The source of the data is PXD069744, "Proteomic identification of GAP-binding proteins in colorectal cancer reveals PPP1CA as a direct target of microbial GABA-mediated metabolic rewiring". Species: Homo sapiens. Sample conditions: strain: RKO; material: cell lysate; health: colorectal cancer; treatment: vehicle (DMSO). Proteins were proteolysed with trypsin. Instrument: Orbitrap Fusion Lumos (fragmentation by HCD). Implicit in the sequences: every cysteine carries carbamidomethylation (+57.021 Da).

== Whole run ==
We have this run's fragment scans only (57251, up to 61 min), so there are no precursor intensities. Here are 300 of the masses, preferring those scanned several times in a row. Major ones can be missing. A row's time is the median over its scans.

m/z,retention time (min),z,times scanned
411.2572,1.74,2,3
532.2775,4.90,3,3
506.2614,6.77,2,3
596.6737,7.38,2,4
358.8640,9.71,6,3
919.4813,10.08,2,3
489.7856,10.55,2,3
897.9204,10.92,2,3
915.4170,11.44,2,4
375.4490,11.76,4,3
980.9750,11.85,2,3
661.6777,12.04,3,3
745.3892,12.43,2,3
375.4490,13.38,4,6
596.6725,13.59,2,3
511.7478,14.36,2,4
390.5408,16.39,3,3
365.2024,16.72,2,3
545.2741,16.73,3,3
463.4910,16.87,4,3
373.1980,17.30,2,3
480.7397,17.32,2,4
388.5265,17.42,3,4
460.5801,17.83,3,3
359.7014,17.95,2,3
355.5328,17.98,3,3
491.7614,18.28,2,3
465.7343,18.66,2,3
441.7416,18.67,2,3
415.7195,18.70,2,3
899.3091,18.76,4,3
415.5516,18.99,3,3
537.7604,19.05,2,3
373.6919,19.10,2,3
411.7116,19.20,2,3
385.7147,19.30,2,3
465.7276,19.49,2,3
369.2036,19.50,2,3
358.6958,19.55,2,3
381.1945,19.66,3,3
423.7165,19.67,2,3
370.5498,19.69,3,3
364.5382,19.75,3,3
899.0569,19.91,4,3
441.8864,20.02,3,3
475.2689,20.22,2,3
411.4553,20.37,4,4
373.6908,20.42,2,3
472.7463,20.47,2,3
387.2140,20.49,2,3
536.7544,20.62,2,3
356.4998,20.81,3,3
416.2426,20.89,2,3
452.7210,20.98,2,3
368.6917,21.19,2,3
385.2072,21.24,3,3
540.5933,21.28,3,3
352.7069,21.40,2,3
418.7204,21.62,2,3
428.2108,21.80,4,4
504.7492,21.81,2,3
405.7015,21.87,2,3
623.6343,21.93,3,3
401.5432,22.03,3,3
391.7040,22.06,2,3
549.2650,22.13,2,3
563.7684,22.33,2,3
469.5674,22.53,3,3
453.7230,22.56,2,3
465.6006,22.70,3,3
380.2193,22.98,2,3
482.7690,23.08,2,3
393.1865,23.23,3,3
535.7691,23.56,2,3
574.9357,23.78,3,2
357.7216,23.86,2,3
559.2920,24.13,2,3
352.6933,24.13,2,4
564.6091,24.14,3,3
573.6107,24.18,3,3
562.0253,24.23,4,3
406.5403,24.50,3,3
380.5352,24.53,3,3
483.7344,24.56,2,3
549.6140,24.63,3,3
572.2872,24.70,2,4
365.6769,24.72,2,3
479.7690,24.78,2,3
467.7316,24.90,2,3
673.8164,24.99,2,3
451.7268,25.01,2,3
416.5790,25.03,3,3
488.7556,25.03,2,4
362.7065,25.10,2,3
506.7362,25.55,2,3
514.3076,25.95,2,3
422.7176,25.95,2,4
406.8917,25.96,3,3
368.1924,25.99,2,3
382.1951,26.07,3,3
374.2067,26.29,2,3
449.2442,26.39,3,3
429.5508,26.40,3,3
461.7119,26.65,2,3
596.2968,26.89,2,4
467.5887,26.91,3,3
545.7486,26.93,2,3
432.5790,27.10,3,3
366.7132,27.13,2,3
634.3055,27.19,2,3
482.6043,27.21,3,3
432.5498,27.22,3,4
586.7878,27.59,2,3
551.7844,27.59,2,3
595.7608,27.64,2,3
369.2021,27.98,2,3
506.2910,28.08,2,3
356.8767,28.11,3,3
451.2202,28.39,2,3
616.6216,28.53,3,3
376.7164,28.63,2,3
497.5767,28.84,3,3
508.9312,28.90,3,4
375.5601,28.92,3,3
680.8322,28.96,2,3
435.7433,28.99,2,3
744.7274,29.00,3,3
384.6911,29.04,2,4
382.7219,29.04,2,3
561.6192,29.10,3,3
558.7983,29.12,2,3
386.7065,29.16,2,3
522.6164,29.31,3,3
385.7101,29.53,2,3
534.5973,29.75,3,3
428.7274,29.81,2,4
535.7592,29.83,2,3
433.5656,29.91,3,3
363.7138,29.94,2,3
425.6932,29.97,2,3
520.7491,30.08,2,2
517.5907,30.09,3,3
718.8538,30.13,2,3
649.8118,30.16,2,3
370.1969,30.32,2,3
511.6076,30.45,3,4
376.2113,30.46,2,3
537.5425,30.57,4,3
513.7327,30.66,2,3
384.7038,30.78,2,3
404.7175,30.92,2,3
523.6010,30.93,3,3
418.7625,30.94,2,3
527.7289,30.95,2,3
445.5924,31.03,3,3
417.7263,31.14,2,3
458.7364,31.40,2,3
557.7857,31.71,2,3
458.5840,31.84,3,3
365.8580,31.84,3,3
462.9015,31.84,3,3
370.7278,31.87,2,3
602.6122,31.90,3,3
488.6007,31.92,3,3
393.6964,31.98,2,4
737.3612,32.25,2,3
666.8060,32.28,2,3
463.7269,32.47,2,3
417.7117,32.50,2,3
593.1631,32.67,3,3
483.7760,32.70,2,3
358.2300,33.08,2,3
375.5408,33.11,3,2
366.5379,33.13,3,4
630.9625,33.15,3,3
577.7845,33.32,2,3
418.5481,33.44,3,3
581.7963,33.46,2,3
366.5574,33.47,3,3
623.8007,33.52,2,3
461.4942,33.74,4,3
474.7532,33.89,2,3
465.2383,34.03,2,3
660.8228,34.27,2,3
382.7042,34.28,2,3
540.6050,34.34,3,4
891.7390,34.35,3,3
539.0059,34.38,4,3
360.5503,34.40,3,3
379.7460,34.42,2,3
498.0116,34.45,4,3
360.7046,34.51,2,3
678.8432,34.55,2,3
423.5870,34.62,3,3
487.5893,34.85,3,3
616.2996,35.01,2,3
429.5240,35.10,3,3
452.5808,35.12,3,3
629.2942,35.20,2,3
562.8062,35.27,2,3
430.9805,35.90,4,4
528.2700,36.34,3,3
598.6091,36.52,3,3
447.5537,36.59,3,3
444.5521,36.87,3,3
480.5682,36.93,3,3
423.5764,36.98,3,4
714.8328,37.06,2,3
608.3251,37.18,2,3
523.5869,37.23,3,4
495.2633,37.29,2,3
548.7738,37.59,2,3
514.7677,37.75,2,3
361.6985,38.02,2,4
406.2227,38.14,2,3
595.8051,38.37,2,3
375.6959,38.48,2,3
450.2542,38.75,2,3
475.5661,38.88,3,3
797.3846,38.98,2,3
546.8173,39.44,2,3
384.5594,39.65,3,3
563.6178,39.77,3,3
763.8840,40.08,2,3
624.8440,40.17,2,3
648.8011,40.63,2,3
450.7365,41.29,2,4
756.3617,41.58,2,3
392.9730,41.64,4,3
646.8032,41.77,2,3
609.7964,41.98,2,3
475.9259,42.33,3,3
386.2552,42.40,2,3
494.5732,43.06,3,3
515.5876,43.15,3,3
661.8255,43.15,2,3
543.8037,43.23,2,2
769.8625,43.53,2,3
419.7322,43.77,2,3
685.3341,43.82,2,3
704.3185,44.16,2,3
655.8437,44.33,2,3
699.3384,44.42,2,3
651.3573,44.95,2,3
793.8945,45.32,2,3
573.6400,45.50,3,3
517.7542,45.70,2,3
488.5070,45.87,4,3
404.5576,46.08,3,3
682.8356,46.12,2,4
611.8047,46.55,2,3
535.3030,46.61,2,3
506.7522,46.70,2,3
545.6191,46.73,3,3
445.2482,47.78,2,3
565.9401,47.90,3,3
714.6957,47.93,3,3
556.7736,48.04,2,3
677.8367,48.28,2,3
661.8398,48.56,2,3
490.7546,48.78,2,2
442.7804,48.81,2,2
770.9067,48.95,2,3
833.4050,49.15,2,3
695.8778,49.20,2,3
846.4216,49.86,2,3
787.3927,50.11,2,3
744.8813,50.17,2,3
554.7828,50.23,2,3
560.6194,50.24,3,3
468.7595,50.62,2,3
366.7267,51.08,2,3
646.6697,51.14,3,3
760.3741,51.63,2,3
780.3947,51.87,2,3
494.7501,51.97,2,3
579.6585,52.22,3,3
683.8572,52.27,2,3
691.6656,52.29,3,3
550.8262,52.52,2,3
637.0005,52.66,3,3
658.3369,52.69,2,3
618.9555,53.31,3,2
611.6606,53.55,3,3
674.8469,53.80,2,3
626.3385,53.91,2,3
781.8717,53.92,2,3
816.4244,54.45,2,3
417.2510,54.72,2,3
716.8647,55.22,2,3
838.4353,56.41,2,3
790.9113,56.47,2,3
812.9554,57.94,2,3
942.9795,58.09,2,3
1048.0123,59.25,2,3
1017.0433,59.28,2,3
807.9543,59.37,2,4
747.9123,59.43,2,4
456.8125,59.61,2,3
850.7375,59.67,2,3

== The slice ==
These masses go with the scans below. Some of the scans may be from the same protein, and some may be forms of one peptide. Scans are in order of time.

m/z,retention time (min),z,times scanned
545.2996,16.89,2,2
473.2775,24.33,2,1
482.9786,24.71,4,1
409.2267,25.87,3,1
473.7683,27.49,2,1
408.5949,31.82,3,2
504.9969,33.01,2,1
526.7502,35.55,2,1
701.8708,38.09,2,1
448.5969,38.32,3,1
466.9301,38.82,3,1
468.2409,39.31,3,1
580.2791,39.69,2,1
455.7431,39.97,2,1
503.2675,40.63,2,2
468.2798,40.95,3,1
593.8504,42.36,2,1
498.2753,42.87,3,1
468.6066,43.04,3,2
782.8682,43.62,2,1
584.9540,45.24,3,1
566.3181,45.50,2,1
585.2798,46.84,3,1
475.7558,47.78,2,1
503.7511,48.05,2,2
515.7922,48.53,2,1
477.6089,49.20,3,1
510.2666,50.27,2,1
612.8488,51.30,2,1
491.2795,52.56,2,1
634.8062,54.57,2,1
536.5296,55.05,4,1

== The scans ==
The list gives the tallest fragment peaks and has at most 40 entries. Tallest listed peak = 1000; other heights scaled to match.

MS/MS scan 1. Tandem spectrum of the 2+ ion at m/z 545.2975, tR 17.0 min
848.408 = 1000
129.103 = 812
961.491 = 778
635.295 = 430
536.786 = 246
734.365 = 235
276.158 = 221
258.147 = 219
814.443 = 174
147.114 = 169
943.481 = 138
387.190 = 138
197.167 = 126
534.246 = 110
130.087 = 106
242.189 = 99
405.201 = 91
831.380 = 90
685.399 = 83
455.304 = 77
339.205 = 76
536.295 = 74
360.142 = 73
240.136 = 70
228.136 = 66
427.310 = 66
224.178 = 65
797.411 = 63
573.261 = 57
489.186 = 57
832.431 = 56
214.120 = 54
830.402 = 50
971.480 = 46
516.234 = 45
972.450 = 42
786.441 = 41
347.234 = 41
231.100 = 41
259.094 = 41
Interpreted peaks: 147.114: y1 +K, 276.158: y2 +E, 961.491: y8, 258.147: b2 +KE, 814.443: b7, 943.481: b8 +E, 129.103: y1-18, 130.087: y1-17, 240.136: b2-18, 797.411: b7-17, 786.441: a7, 536.295: prec-18(2+), 536.786: prec-17(2+), 387.190: internal EKE, 516.234: internal EKEE
Putative peptide: KEKEEGIEK
Estimated probability: 0.50
Close rivals: KEIEGEKEK (0.10); ELEKGKEEK (0.05); something else (0.35)
The evidence is split between these peptides.

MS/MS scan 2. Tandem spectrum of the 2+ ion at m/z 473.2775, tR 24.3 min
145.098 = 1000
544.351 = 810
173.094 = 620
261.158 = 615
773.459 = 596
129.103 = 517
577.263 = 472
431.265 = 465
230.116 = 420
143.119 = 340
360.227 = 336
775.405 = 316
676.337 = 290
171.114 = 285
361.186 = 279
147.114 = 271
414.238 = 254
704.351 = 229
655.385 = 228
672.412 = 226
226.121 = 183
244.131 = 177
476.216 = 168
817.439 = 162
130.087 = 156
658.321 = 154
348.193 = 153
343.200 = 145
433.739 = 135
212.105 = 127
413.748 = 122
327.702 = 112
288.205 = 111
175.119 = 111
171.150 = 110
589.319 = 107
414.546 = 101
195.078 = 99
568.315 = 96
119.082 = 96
Interpreted peaks: 147.114: y1 +K, 261.158: y2 +N, 360.227: y3 +V, 431.265: y4 +A, 544.351: y5 +L, 672.412: y6 +Q, 773.459: y7 +T, 173.094: b2 +TA, 129.103: y1-18, 130.087: y1-17, 244.131: y2-17, 343.200: y3-17, 414.238: y4-17, 655.385: y6-17, 413.748: y8-18(2+), 568.315: b6-18, 145.098: a2, 143.119: internal AV-28, 171.114: internal AV, 212.105: internal TQ-18, 230.116: internal TQ
Putative peptide: TATQLAVNK
Estimated probability: 0.99
From: T-complex protein 1 subunit eta (CCT7, Q99832)

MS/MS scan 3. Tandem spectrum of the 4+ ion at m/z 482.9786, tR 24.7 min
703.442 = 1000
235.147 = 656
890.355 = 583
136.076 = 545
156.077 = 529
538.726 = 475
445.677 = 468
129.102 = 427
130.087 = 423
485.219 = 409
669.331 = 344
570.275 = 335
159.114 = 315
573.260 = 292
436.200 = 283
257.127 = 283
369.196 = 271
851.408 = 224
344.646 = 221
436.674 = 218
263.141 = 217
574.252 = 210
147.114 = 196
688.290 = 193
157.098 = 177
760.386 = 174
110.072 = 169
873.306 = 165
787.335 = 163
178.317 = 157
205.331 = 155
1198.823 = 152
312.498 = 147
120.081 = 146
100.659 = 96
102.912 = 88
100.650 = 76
Interpreted peaks: 436.200: y3 +TCR, 573.260: y4 +H, 688.290: y5 +D, 344.646: y5(2+), 890.355: y7 +SD, 445.677: y7(2+), 538.726: y9(2+) +SV, 574.252: y10(2+) +A, 669.331: b6, 873.306: y7-17, 436.674: y7-18(2+), 110.072: H immonium
Putative peptide: PKEGQEIASVSDDHTCR
Estimated probability: 0.90
From: Nucleoporin Nup37 (NUP37, Q8NFH4)

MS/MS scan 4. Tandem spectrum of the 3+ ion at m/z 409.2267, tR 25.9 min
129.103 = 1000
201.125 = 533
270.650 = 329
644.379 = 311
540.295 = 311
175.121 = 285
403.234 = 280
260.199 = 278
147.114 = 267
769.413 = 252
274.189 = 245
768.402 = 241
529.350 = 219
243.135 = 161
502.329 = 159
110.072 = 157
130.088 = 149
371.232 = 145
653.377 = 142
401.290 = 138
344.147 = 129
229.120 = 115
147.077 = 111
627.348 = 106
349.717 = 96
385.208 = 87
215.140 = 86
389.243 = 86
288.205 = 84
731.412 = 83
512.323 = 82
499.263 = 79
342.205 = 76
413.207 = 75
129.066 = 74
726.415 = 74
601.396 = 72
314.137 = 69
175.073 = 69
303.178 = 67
Interpreted peaks: 175.121: y1 +R, 274.189: y2 +V, 403.234: y3 +E, 540.295: y4 +H, 270.650: y4(2+), 653.377: y5 +I, 768.402: y6 +D, 342.205: internal IDI, 344.147: internal DID, 110.072: H immonium
Putative peptide: TKDIDIHEVR
Estimated probability: 0.98
From: Heterogeneous nuclear ribonucleoprotein U (HNRNPU, Q00839)

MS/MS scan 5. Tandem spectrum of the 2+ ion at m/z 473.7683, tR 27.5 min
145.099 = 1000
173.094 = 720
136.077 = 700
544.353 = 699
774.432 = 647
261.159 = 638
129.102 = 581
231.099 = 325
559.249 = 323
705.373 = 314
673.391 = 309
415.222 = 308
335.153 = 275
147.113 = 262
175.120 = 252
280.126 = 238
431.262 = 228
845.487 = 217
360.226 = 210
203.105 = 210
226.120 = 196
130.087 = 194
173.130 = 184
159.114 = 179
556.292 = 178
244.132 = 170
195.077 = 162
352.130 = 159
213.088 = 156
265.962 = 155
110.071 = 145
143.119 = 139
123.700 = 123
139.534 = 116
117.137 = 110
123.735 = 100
Compared with scan 2, the neutral mass is about 0.98 Da heavier. Shared peaks include that scan's b2, y1, y2, y3, y4 and y5. Shifted by that mass: scan 2's y6 to 673.391, y7 to 774.432.
Interpreted peaks: 147.113: y1 +K, 261.159: y2 +N, 360.226: y3 +V, 431.262: y4 +A, 544.353: y5 +L, 673.391: y6 +Q[Deamidated], 774.432: y7 +T, 845.487: y8 +A, 173.094: b2 +TA, 129.102: y1-18, 130.087: y1-17, 244.132: y2-17, 145.099: a2, 203.105: internal TQ[Deamidated]-28, 213.088: internal TQ[Deamidated]-18, 231.099: internal TQ[Deamidated], 415.222: internal ATQ[Deamidated]L
Putative peptide: TATQ[Deamidated]LAVNK
Estimated probability: 0.99
From: T-complex protein 1 subunit eta (CCT7, Q99832)

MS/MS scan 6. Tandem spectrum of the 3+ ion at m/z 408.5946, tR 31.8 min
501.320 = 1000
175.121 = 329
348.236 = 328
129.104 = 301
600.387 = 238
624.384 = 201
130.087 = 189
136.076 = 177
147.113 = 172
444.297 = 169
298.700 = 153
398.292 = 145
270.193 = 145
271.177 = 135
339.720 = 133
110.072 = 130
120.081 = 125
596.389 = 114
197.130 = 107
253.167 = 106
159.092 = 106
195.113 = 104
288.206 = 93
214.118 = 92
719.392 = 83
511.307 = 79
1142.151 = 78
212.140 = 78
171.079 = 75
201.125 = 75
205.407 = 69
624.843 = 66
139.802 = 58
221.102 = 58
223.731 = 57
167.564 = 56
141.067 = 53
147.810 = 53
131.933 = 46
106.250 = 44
Interpreted peaks: 175.121: y1 +R, 288.206: y2 +I, 444.297: y4 +GV, 501.320: y5 +G, 600.387: y6 +V, 270.193: b2 +LR, 398.292: b3 +K, 624.384: b5 +PE, 271.177: y2-17, 253.167: b2-17, 596.389: a5, 214.118: internal VGG, 511.307: internal RKPE
Putative peptide: LRKPEVGGVIR
Estimated probability: 0.99
From: Large ribosomal subunit protein uL11m (MRPL11, Q9Y3B7)

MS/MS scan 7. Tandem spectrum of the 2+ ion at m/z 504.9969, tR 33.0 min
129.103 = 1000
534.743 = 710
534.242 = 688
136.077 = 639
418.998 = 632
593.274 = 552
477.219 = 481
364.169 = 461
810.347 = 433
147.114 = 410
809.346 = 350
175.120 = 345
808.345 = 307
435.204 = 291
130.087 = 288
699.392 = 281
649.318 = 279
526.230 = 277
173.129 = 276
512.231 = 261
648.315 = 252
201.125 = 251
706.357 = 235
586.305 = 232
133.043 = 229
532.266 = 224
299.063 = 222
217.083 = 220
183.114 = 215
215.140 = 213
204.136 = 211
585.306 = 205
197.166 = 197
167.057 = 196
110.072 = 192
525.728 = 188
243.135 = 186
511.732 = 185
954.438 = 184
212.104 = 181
Interpreted peaks: none
Putative peptide: unidentified

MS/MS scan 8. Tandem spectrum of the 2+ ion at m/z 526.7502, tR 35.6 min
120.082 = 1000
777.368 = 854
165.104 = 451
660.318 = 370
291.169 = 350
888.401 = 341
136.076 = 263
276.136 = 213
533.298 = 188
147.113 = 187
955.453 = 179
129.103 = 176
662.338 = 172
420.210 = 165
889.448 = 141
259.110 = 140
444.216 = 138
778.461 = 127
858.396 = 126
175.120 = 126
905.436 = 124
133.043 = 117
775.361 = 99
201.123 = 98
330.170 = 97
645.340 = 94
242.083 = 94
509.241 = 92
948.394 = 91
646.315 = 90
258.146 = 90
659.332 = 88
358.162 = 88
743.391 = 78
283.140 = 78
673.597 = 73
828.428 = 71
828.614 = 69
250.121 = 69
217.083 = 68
Interpreted peaks: 147.113: y1 +K, 291.169: y3 +SG, 420.210: y4 +E, 533.298: y5 +L, 662.338: y6 +E, 777.368: y7 +D, 905.436: y8 +Q, 276.136: b2 +FQ, 129.103: y1-18, 258.146: y5-18(2+), 888.401: y8-17, 444.216: y8-18(2+), 259.110: b2-17, 217.083: internal ES, 330.170: internal LES, 358.162: internal DEL, 120.082: F immonium
Putative peptide: FQDELESGK
Estimated probability: 0.90
From: U2 snRNP-associated SURP motif-containing protein (U2SURP, O15042)

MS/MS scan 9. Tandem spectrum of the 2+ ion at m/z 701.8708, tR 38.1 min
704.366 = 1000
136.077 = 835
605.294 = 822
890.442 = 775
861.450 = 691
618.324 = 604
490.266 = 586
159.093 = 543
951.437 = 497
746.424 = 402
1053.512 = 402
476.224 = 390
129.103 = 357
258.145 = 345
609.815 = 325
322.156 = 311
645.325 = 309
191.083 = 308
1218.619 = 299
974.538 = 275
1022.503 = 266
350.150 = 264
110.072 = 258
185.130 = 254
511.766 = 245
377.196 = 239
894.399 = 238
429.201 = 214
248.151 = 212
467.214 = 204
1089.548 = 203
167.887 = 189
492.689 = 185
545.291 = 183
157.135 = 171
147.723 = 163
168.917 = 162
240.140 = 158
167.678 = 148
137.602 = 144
Interpreted peaks: 618.324: y6, 746.424: y7 +K, 861.450: y8 +D, 974.538: y9 +I, 1089.548: y10 +D, 545.291: y10(2+), 1218.619: y11 +E, 609.815: y11(2+), 645.325: y12(2+) +A, 185.130: b2 +LA, 429.201: b4 +ED, 1053.512: b10-17, 157.135: a2, 258.145: internal VSA
Putative peptide: LAEDIDKGEVSAR
Estimated probability: 0.99
From: Elongation factor 2 (EEF2, P13639)

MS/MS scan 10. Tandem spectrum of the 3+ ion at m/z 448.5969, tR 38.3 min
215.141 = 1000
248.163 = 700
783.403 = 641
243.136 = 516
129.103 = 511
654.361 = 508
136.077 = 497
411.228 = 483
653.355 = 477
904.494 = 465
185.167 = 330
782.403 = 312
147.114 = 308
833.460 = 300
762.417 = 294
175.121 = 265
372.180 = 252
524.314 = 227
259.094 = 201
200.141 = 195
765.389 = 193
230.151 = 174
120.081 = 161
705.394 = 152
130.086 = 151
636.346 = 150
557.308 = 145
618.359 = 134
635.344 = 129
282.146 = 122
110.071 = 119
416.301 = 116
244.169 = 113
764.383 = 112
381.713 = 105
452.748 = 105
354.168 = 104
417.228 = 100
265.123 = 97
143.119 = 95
Interpreted peaks: 175.121: y1 +R, 416.301: y3 +LK, 618.359: y5 +SN[Deamidated], 705.394: y6 +S, 762.417: y7 +G, 381.713: y7(2+), 833.460: y8 +A, 417.228: y8(2+), 904.494: y9 +A, 452.748: y9(2+), 200.141: y3-17(2+), 557.308: y11-18(2+), 185.167: a2
Putative peptide: VIQVAAGSSN[Deamidated]LKR
Estimated probability: 0.98
From: Aldehyde dehydrogenase, mitochondrial (ALDH2, P05091)

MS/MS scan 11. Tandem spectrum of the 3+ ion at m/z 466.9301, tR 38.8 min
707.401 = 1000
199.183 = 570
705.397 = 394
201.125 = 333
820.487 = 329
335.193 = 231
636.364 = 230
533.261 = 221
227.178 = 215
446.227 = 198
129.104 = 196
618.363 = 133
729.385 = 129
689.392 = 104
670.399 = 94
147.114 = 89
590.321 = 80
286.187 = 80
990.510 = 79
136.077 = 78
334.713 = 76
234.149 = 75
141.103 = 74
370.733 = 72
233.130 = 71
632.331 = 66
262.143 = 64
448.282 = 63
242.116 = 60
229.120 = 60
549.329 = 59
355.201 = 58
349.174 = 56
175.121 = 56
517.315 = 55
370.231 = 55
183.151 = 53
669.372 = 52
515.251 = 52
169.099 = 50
Interpreted peaks: 147.114: y1 +K, 262.143: y2 +D, 349.174: y3 +S, 446.227: y4 +P, 533.261: y5 +S, 632.331: y6 +V, 729.385: y7 +P, 169.099: b2 +AP, 670.399: b6, 129.104: y1-18, 515.251: y5-18, 141.103: a2, 136.077: Y immonium
Putative peptide: APLKPYPVSPSDK
Estimated probability: 0.99
From: Isoleucine--tRNA ligase, cytoplasmic (IARS1, P41252)
Probable co-eluting peptide: ILASTITSK, 2+, precursor 467.29. Ions: 227.178: b2, 234.149: y2, 335.193: y3, 448.282: y4, 549.329: y5, 636.364: y6, 707.401: y7, 820.487: y8

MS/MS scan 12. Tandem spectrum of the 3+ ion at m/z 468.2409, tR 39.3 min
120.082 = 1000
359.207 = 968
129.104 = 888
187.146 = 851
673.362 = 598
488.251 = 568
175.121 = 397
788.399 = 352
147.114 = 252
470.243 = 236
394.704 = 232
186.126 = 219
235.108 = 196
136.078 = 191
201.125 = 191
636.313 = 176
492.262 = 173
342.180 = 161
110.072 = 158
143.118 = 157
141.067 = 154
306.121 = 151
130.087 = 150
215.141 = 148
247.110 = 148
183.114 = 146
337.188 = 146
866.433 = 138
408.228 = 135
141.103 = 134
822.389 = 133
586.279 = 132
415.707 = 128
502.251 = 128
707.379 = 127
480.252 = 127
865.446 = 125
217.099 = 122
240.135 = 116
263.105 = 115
Interpreted peaks: 147.114: y1 +K, 408.228: y3 +NF, 502.251: y8(2+), 215.141: b2 +TI, 129.104: y1-18, 130.087: y1-17, 586.279: y10-17(2+), 187.146: a2, 110.072: H immonium, 120.082: F immonium
Putative peptide: TIQGHLQ[Deamidated]SENFK
Estimated probability: 0.70
Close rivals: something else (0.30)
From: U2 snRNP-associated SURP motif-containing protein (U2SURP, O15042), if the peptide is right

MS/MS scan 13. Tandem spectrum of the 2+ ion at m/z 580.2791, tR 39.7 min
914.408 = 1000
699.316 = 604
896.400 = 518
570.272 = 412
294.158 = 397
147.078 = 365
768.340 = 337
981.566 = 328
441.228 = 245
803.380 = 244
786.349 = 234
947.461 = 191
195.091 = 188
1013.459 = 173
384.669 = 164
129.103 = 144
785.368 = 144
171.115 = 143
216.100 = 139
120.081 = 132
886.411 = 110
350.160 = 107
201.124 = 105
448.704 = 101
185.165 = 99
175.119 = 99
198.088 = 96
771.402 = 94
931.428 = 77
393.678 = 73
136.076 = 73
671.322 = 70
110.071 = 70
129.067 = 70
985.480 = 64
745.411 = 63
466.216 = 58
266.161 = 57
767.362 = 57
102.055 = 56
Interpreted peaks: 147.078: y2 +AG, 195.091: b2 +GH, 294.158: b3 +V, 441.228: b4 +F, 570.272: b5 +E, 699.316: b6 +E, 350.160: b6(2+), 786.349: b7 +S, 393.678: b7(2+), 914.408: b8 +Q, 129.067: y2-18, 947.461: y9-18, 768.340: b7-18, 384.669: b7-18(2+), 896.400: b8-18, 448.704: b8-18(2+), 266.161: a3, 671.322: a6, 886.411: a8, 171.115: internal VA, 198.088: internal SQ-18, 216.100: internal SQ, 102.055: E immonium, 110.071: H immonium, 120.081: F immonium
Putative peptide: GHVFEESQVAG
Estimated probability: 0.99
From: Elongation factor 2 (EEF2, P13639)

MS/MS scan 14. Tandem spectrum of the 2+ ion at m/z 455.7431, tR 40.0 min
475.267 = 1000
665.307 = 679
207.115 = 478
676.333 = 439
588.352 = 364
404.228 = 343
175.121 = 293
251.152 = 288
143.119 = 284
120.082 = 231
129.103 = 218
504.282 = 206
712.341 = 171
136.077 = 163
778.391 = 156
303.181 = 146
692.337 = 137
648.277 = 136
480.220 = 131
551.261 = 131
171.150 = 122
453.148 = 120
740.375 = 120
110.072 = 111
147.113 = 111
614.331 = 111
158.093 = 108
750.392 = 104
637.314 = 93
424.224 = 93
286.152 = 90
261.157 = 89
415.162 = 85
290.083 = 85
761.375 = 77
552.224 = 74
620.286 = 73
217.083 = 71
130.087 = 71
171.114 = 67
Interpreted peaks: none
Putative peptide: unassigned

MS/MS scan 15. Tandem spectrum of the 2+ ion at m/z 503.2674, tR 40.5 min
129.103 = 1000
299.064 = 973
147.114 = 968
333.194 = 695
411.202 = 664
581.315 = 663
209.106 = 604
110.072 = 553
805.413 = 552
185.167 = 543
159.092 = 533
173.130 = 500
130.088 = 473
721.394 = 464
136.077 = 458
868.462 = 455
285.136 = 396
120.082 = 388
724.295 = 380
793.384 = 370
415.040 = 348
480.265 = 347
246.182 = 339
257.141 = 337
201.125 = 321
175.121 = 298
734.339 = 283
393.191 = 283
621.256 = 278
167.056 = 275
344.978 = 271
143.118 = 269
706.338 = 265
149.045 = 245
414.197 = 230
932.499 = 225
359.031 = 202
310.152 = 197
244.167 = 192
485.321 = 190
Interpreted peaks: 147.114: y1 +K, 721.394: y6, 868.462: y7 +F, 285.136: b2 +HF, 129.103: y1-18, 130.088: y1-17, 414.197: b3-18, 257.141: a2, 110.072: H immonium, 120.082: F immonium
Putative peptide: HFFLQGEK
Estimated probability: 0.90
From: U3 small nucleolar RNA-associated protein 25 homolog (UTP25, Q68CQ4)

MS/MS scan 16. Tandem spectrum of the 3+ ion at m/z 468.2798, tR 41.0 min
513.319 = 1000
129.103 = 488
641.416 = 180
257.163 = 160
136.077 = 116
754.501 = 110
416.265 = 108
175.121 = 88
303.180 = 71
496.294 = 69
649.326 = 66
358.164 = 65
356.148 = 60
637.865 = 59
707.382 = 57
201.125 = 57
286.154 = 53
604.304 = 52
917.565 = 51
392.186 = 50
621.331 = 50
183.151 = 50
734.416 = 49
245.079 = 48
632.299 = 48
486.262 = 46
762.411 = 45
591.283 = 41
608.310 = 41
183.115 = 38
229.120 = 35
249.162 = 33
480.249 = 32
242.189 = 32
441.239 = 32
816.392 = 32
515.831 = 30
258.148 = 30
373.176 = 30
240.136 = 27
Interpreted peaks: 175.121: y1 +R, 303.180: y2 +Q, 416.265: y3 +I, 513.319: y4 +P, 257.163: y4(2+), 641.416: y5 +K, 754.501: y6 +L, 917.565: y7 +Y, 515.831: y8(2+) +L, 637.865: y10(2+) +ED, 258.148: b2 +KE, 373.176: b3 +D, 486.262: b4 +L, 649.326: b5 +Y, 762.411: b6 +L, 286.154: y2-17, 496.294: y4-17, 240.136: b2-18, 356.148: b3-17, 632.299: b5-17, 621.331: a5, 734.416: a6, 201.125: internal DL-28, 229.120: internal DL, 242.189: internal LK, 245.079: internal ED, 358.164: internal EDL, 392.186: internal DLY, 136.077: Y immonium
Putative peptide: KEDLYLKPIQR
Estimated probability: 0.99
From: Elongation factor 2 (EEF2, P13639)

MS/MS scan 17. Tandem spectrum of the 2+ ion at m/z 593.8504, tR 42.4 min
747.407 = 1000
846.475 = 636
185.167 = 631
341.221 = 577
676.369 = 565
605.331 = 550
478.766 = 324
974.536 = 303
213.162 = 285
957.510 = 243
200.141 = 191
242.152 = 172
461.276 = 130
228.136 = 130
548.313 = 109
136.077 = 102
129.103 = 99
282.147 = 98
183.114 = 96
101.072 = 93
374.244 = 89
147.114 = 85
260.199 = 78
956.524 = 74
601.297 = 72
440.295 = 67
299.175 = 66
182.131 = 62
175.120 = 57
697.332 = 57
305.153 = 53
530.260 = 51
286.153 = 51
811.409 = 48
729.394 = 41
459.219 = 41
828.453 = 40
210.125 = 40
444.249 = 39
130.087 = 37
Compared with scan 10, this peptide measures about 157.08 Da lighter. Moved by the same mass: scan 10's y5 to 461.276 (y4 here), y6 to 548.313 (y5 here), y7 to 605.331 (y6 here), y8 to 676.369 (y7 here), y9 to 747.407 (y8 here).
Interpreted peaks: 147.114: y1 +K, 260.199: y2 +L, 374.244: y3 +N, 461.276: y4 +S, 548.313: y5 +S, 605.331: y6 +G, 676.369: y7 +A, 747.407: y8 +A, 846.475: y9 +V, 974.536: y10 +Q, 213.162: b2 +VI, 341.221: b3 +Q, 440.295: b4 +V, 129.103: y1-18, 130.087: y1-17, 444.249: y4-17, 729.394: y8-18, 956.524: y10-18, 957.510: y10-17, 478.766: y10-18(2+), 185.167: a2, 200.141: internal QV-28, 228.136: internal QV, 242.152: internal IQ, 299.175: internal QVA, 101.072: Q immonium
Putative peptide: VIQVAAGSSNLK
Estimated probability: 0.99
From: Aldehyde dehydrogenase, mitochondrial (ALDH2, P05091)

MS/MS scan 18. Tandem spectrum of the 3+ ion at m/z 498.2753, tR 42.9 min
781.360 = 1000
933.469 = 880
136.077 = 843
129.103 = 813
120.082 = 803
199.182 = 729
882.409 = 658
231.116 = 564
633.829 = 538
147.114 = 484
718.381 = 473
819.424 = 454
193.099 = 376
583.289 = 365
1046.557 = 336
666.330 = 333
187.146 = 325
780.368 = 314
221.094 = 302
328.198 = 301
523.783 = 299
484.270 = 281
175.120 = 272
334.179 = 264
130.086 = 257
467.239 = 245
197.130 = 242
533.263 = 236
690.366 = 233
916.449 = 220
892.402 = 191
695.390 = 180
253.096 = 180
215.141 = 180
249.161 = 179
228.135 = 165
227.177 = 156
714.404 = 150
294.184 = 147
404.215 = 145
Interpreted peaks: 147.114: y1 +K, 404.215: y4 +EGA, 533.263: y5 +Q[Deamidated], 718.381: y7 +GK, 819.424: y8 +T, 933.469: y9 +N, 467.239: y9(2+), 1046.557: y10 +I, 523.783: y10(2+), 633.829: y12(2+) +GY, 690.366: y13(2+) +L, 227.177: b2 +IL, 129.103: y1-18, 130.086: y1-17, 916.449: y9-17, 199.182: a2, 193.099: internal GY-28, 221.094: internal GY, 228.135: internal IN, 334.179: internal LGY, 136.077: Y immonium
Putative peptide: ILGYINTGKQ[Deamidated]EGAK
Estimated probability: 0.98
From: Aldehyde dehydrogenase, mitochondrial (ALDH2, P05091)

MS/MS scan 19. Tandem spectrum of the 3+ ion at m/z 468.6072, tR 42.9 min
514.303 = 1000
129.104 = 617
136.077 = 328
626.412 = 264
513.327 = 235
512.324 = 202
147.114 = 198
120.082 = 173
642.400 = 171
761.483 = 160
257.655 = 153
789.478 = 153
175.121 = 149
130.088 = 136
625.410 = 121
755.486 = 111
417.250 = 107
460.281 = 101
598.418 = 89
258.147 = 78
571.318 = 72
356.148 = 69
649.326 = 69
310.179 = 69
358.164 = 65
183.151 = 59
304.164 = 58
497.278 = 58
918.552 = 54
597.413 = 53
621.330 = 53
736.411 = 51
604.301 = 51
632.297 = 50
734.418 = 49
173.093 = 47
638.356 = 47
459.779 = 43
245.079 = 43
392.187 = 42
Relative to scan 16, the neutral mass is about 0.98 Da heavier. The peaks in common include that scan's b2, b5 and y1. Moved by the same mass, divided by the ion's charge: that scan's y2 to 304.164, y3 to 417.250, y4 to 514.303, y4(2+) to 257.655, y5 to 642.400.
Interpreted peaks: 175.121: y1 +R, 304.164: y2 +Q[Deamidated], 417.250: y3 +I, 514.303: y4 +P, 257.655: y4(2+), 642.400: y5 +K, 755.486: y6 +L, 918.552: y7 +Y, 459.779: y7(2+), 638.356: y10(2+) +EDL, 258.147: b2 +KE, 649.326: b5 +DLY, 497.278: y4-17, 356.148: b3-17, 632.297: b5-17, 621.330: a5, 245.079: internal ED, 358.164: internal EDL, 392.187: internal DLY, 136.077: Y immonium
Putative peptide: KEDLYLKPIQ[Deamidated]R
Estimated probability: 0.99
From: Elongation factor 2 (EEF2, P13639)

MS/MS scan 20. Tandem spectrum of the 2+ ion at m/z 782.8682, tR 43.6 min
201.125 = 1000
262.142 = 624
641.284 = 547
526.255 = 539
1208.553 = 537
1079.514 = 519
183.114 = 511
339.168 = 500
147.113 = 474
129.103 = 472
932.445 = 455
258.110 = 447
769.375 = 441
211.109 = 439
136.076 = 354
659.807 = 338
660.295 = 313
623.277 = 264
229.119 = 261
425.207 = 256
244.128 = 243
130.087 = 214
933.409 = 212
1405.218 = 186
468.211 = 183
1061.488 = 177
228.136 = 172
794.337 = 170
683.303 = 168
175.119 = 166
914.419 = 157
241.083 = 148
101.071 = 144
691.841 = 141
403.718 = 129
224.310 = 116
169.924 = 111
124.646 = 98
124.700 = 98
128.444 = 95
Interpreted peaks: 147.113: y1 +K, 262.142: y2 +N[Deamidated], 425.207: y3 +Y, 526.255: y4 +T, 641.284: y5 +D, 769.375: y6 +K, 932.445: y7 +Y, 1079.514: y8 +F, 1208.553: y9 +E, 229.119: b2 +EV, 129.103: y1-18, 130.087: y1-17, 623.277: y5-18, 659.807: y10-18(2+), 660.295: y10-17(2+), 211.109: b2-18, 339.168: b3-18, 468.211: b4-18, 201.125: a2, 228.136: internal VQ, 258.110: internal QE, 101.071: Q immonium, 136.076: Y immonium
Putative peptide: EVQEFYKDTYN[Deamidated]K
Estimated probability: 0.99
From: CD9 antigen (CD9, P21926)

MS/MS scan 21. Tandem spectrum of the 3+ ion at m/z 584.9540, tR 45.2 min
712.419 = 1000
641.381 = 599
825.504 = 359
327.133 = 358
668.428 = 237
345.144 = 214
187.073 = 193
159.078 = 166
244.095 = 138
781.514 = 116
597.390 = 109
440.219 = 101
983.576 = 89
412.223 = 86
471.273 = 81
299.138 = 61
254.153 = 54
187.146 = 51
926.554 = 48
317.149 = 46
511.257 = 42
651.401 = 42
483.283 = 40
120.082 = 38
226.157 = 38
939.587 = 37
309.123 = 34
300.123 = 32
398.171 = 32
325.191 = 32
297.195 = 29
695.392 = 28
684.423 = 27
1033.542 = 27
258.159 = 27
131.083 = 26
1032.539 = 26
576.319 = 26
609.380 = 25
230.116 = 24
Interpreted peaks: 1032.539: y8, 120.082: F immonium, 1033.542: y8 13C
Putative peptide: FTQDTQPHYIYSPR
Estimated probability: 0.60
Close rivals: something else (0.40)
From: Cytoplasmic dynein 1 heavy chain 1 (DYNC1H1, Q14204), if the peptide is right

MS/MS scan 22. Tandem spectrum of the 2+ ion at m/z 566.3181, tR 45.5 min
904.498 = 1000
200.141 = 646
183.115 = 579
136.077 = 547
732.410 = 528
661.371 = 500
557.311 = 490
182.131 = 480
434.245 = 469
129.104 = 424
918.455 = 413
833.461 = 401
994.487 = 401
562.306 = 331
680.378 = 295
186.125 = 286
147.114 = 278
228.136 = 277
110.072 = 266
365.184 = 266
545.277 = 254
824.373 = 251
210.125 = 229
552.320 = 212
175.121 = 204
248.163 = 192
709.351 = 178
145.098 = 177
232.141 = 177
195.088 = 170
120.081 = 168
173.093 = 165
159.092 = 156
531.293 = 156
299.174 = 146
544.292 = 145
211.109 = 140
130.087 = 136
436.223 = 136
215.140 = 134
Interpreted peaks: 147.114: y1 +K, 248.163: y2 +T, 434.245: y3 +W, 562.306: y4 +Q, 661.371: y5 +V, 732.410: y6 +A, 833.461: y7 +T, 904.498: y8 +A, 228.136: b2 +QV, 299.174: b3 +A, 129.104: y1-18, 130.087: y1-17, 544.292: y4-18, 545.277: y4-17, 210.125: b2-18, 211.109: b2-17, 552.320: b6-18, 680.378: b7-18, 200.141: a2, 557.311: prec-18(2+), 145.098: internal AT-28, 173.093: internal AT, 159.092: W immonium
Putative peptide: QVATAVQWTK
Estimated probability: 0.99
From: Integrin alpha-5 (ITGA5, P08648)

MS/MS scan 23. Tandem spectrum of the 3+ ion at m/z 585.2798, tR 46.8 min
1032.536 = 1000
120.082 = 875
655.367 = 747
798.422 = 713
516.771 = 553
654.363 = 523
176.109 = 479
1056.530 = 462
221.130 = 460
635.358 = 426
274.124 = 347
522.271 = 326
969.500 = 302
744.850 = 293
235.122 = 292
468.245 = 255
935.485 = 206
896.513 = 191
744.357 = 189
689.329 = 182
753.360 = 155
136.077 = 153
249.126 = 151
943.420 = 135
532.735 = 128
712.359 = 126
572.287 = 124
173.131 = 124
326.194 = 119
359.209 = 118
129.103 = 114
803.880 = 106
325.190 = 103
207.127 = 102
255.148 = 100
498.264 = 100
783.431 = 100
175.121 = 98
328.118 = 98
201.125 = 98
Interpreted peaks: 175.121: y1 +R, 359.209: y3 +SP, 522.271: y4 +Y, 635.358: y5 +I, 798.422: y6 +Y, 935.485: y7 +H, 468.245: y7(2+), 1032.536: y8 +P, 516.771: y8(2+), 689.329: y11(2+) +DTQ[Deamidated], 753.360: y12(2+) +Q, 803.880: y13(2+) +T, 249.126: b2 +FT, 255.148: y2-17, 572.287: y9-18(2+), 744.357: y12-18(2+), 744.850: y12-17(2+), 221.130: a2, 207.127: internal PH-28, 235.122: internal PH, 120.082: F immonium, 136.077: Y immonium
Putative peptide: FTQDTQ[Deamidated]PHYIYSPR
Estimated probability: 0.90
Close rivals: FTQ[Deamidated]DTQPHYIYSPR (0.05)
Same sequence; the site is what is uncertain.
From: Cytoplasmic dynein 1 heavy chain 1 (DYNC1H1, Q14204)

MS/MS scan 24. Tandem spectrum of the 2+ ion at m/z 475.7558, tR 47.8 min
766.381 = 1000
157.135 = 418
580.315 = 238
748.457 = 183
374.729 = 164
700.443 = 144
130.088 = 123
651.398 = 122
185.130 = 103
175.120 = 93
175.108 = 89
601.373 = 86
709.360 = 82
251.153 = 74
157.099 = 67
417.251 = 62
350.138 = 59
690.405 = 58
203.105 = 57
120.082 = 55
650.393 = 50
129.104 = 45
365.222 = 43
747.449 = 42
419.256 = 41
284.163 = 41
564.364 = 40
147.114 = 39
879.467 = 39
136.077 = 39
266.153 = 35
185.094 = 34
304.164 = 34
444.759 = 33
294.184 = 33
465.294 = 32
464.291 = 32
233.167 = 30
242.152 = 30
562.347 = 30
Interpreted peaks: 175.120: y1 +R, 304.164: y2 +E, 417.251: y3 +L, 580.315: y4 +Y, 709.360: y5 +E, 766.381: y6 +G, 879.467: y7 +L, 185.130: b2 +AL, 242.152: b3 +G, 157.135: a2, 350.138: internal GEY, 136.077: Y immonium
Putative peptide: ALGEYLER
Estimated probability: 0.99
From: Cytoplasmic dynein 1 heavy chain 1 (DYNC1H1, Q14204)
Probable co-eluting peptide: TTPSVVAFK, 2+, precursor 475.28. Ions: 147.114: y1, 203.105: b2, 294.184: y2, 365.222: y3, 464.291: y4, 650.393: y6, 747.449: y7

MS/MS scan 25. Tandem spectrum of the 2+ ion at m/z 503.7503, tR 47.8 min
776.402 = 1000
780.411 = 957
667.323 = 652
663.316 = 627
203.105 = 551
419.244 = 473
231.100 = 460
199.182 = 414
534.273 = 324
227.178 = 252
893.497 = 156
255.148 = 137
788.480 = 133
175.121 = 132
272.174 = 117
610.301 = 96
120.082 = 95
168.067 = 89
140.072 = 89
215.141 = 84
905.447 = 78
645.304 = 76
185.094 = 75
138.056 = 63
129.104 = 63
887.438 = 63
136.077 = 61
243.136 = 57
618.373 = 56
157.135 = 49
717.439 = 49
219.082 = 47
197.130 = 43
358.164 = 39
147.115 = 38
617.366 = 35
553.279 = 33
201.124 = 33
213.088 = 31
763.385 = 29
Interpreted peaks: 175.121: y1 +R, 272.174: y2 +P, 419.244: y3 +F, 534.273: y4 +D, 663.316: y5 +E, 776.402: y6 +I, 905.447: y7 +E, 231.100: b2 +TE, 255.148: y2-17, 645.304: y5-18, 887.438: y7-18, 213.088: b2-18, 203.105: a2, 215.141: internal EI-28, 243.136: internal EI, 358.164: internal IED, 120.082: F immonium
Putative peptide: TEIEDFPR
Estimated probability: 0.99
From: Beta-hexosaminidase subunit alpha (HEXA, P06865)
Probable co-eluting peptide: ILLGGYQSR, 2+, precursor 503.79. Ions: 227.178: b2, 553.279: y4, 610.301: y5, 667.323: y6, 780.411: y7, 893.497: y8

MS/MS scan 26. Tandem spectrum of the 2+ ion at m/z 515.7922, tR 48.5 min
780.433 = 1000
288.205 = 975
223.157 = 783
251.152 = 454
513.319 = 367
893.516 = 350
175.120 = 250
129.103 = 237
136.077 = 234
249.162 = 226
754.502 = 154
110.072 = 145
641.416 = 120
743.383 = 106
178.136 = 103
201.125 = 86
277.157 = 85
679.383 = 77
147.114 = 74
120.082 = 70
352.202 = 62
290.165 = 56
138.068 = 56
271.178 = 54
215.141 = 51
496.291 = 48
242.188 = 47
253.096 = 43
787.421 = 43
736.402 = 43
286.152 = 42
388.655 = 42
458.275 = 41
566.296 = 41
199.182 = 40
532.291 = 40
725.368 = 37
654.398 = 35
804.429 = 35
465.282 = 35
Interpreted peaks: 175.120: y1 +R, 288.205: y2 +I, 566.296: y4 +YD, 679.383: y5 +L, 780.433: y6 +T, 893.516: y7 +I, 251.152: b2 +HI, 352.202: b3 +T, 465.282: b4 +L, 743.383: b6 +YD, 271.178: y2-17, 725.368: b6-18, 223.157: a2, 215.141: internal IT, 249.162: internal LY-28, 277.157: internal LY, 110.072: H immonium, 136.077: Y immonium
Putative peptide: HITLYDIR
Estimated probability: 0.99
From: Transcription elongation factor SPT6 (SUPT6H, Q7KZ85)

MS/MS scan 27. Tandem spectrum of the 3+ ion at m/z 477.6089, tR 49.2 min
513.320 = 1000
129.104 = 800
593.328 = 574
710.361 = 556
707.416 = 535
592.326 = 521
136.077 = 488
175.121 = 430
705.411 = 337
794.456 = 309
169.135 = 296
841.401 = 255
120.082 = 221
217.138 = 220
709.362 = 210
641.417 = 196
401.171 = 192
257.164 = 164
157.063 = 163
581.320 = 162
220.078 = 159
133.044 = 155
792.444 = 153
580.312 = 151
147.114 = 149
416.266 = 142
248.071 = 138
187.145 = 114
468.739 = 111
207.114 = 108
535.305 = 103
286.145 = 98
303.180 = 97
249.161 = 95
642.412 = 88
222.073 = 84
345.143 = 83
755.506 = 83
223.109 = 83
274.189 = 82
Interpreted peaks: none
Putative peptide: unidentified

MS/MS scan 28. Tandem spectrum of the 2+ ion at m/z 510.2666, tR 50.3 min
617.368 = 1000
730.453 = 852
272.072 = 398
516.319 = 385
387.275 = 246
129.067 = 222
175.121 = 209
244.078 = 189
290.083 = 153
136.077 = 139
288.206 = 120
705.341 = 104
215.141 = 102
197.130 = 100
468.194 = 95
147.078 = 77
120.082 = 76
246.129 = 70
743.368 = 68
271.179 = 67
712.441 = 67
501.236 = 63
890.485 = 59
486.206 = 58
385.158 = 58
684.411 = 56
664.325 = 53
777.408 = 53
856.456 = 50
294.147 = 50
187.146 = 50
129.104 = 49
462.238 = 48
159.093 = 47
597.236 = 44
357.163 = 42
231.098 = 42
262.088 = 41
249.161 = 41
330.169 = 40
Interpreted peaks: 175.121: y1 +R, 288.206: y2 +I, 387.275: y3 +V, 516.319: y4 +E, 617.368: y5 +T, 730.453: y6 +L, 890.485: y7 +C, 290.083: b2 +EC, 271.179: y2-17, 712.441: y6-18, 272.072: b2-18, 385.158: b3-18, 486.206: b4-18, 262.088: a2, 187.146: internal LT-28, 197.130: internal LT-18, 215.141: internal LT, 231.098: internal TE, 330.169: internal TEV
Putative peptide: ECLTEVIR
Estimated probability: 0.99
From: Hairy/enhancer-of-split related with YRPW motif-like protein (HEYL, Q9NQ87)

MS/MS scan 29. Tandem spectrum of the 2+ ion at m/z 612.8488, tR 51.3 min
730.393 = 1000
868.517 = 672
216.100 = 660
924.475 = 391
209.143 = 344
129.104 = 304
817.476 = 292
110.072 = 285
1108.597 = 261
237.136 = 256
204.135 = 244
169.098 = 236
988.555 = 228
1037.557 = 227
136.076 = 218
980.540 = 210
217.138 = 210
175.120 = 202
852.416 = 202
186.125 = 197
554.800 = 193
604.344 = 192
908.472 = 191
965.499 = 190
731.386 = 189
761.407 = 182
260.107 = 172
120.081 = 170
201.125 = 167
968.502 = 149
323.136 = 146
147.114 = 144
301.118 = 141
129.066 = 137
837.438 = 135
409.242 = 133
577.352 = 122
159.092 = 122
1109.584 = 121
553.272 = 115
Interpreted peaks: 147.114: y1 +K, 204.135: y2 +G, 988.555: y9, 237.136: b2 +HV, 577.352: b5 +QLV, 837.438: b7 +ME, 908.472: b8 +A, 129.104: y1-18, 186.125: y2-18, 209.143: a2, 110.072: H immonium
Putative peptide: HVQLVMEAIGK
Estimated probability: 0.99
From: RRP12-like protein (RRP12, Q5JTH9)

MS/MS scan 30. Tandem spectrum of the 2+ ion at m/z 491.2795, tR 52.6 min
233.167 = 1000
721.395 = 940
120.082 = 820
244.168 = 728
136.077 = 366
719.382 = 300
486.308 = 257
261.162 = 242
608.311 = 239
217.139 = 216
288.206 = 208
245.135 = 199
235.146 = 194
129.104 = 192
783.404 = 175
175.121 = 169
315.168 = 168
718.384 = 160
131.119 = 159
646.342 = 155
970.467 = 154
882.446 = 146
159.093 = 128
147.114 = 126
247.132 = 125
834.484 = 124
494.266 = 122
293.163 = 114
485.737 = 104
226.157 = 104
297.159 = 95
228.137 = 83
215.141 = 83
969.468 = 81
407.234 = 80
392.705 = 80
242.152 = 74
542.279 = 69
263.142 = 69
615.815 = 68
Interpreted peaks: 147.114: y1 +K, 244.168: y2 +P, 407.234: y3 +Y, 494.266: y4 +S, 608.311: y5 +N, 721.395: y6 +I, 834.484: y7 +I, 261.162: b2 +FI, 129.104: y1-18, 226.157: y2-18, 233.167: a2, 228.137: internal IN, 297.159: internal INS-18, 315.168: internal INS, 120.082: F immonium, 136.077: Y immonium
Putative peptide: FIINSYPK
Estimated probability: 0.99
From: Small ribosomal subunit protein mS39 (PTCD3, Q96EY7)

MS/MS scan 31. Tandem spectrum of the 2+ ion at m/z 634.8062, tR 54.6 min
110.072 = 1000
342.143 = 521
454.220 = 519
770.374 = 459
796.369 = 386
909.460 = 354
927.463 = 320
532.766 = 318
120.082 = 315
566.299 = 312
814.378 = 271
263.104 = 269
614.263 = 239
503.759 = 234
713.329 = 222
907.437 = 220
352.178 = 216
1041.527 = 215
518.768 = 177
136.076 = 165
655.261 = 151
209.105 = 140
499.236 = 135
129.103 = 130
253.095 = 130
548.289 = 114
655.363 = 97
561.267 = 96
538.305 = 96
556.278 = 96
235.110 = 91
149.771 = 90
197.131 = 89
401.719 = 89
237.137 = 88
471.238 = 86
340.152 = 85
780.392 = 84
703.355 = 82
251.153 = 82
Interpreted peaks: 342.143: y3 +HAD, 556.278: y5 +TL, 770.374: y7 +DV, 907.437: y8 +H, 454.220: y8(2+), 503.759: y9(2+) +V, 561.267: y10(2+) +D, 263.104: b2 +FD, 499.236: b4 +VH, 614.263: b5 +D, 713.329: b6 +V, 814.378: b7 +T, 927.463: b8 +L, 532.766: b9(2+) +H, 796.369: b7-18, 909.460: b8-18, 235.110: a2, 471.238: a4, 209.105: internal HA, 237.137: internal VH, 251.153: internal LH, 253.095: internal HD, 110.072: H immonium, 120.082: F immonium
Putative peptide: FDVHDVTLHAD
Estimated probability: 0.99
From: Elongation factor 2 (EEF2, P13639)

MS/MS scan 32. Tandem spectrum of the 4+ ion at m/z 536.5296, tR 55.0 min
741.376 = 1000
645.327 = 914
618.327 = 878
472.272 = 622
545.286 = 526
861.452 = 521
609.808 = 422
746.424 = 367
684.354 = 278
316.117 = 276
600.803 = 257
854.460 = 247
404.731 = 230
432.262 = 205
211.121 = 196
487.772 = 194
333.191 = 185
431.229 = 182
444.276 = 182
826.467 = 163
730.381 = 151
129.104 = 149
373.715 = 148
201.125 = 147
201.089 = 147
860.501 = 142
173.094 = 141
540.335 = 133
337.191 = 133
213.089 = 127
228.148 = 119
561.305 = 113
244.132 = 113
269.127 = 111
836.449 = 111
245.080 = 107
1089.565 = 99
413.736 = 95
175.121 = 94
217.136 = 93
Against scan 9, the neutral mass is about 740.36 Da heavier. The peaks in common include that scan's y6, y7, y8, y10, y10(2+), y11(2+) and y12(2+).
Interpreted peaks: 175.121: y1 +R, 333.191: y3 +SA, 432.262: y4 +V, 561.305: y5 +E, 618.327: y6 +G, 746.424: y7 +K, 373.715: y7(2+), 861.452: y8 +D, 431.229: y8(2+), 487.772: y9(2+) +I, 1089.565: y10 +D, 545.286: y10(2+), 609.808: y11(2+) +E, 645.327: y12(2+) +A, 730.381: y14(2+) +GL, 228.148: b2 +AR, 472.272: b4 +PF, 684.354: b6 +PD, 741.376: b7 +G, 854.460: b8 +L, 600.803: y11-18(2+), 211.121: b2-17, 836.449: b8-18, 444.276: a4, 826.467: a8, 173.094: internal AE-28, 201.089: internal AE, 213.089: internal PD, 244.132: internal DK, 245.080: internal ED, 316.117: internal AED
Putative peptide: ARPFPDGLAEDIDKGEVSAR
Estimated probability: 0.99
From: Elongation factor 2 (EEF2, P13639)

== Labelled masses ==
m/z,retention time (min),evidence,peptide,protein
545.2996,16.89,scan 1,KEKEEGIEK (uncertain),-
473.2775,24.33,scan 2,TATQLAVNK,CCT7
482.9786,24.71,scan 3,PKEGQEIASVSDDHTCR,NUP37
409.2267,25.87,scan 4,TKDIDIHEVR,HNRNPU
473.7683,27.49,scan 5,TATQ[Deamidated]LAVNK,CCT7
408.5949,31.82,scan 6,LRKPEVGGVIR,MRPL11
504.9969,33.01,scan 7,unknown,-
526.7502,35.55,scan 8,FQDELESGK,U2SURP
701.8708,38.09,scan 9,LAEDIDKGEVSAR,EEF2
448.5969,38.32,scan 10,VIQVAAGSSN[Deamidated]LKR,ALDH2
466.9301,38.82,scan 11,APLKPYPVSPSDK,IARS1
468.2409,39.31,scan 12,TIQGHLQ[Deamidated]SENFK (uncertain),"U2SURP, if the peptide is right"
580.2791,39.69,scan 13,GHVFEESQVAG,EEF2
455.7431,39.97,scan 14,unknown,-
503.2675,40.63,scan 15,HFFLQGEK,UTP25
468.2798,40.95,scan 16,KEDLYLKPIQR,EEF2
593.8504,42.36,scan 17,VIQVAAGSSNLK,ALDH2
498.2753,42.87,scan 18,ILGYINTGKQ[Deamidated]EGAK,ALDH2
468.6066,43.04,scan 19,KEDLYLKPIQ[Deamidated]R,EEF2
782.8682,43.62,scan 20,EVQEFYKDTYN[Deamidated]K,CD9
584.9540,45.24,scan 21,FTQDTQPHYIYSPR (uncertain),"DYNC1H1, if the peptide is right"
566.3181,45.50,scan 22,QVATAVQWTK,ITGA5
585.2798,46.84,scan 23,FTQDTQ[Deamidated]PHYIYSPR (site uncertain),DYNC1H1
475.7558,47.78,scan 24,ALGEYLER,DYNC1H1
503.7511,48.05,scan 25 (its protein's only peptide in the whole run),TEIEDFPR,HEXA (rests on one peptide)
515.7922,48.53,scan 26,HITLYDIR,SUPT6H
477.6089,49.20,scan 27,unknown,-
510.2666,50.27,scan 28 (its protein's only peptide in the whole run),ECLTEVIR,HEYL (rests on one peptide)
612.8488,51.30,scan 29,HVQLVMEAIGK,RRP12
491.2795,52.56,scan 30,FIINSYPK,PTCD3
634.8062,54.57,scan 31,FDVHDVTLHAD,EEF2
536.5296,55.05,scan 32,ARPFPDGLAEDIDKGEVSAR,EEF2

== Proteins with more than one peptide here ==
- Scans 9, 13, 16, 19, 31 and 32: 5 peptides of Elongation factor 2 (EEF2, P13639). These scans cover residues 439-449, 606-625, 702-712 and 768-778 of its 858 residues.
- Scans 10, 17 and 18: 3 peptides of Aldehyde dehydrogenase, mitochondrial (ALDH2, P05091). These scans cover residues 269-281 and 370-383 of its 517 residues.
- Scans 23 and 24: 2 peptides of Cytoplasmic dynein 1 heavy chain 1 (DYNC1H1, Q14204). These scans cover residues 1614-1621 and 2784-2797 of its 4646 residues. Scan 21 may belong here too.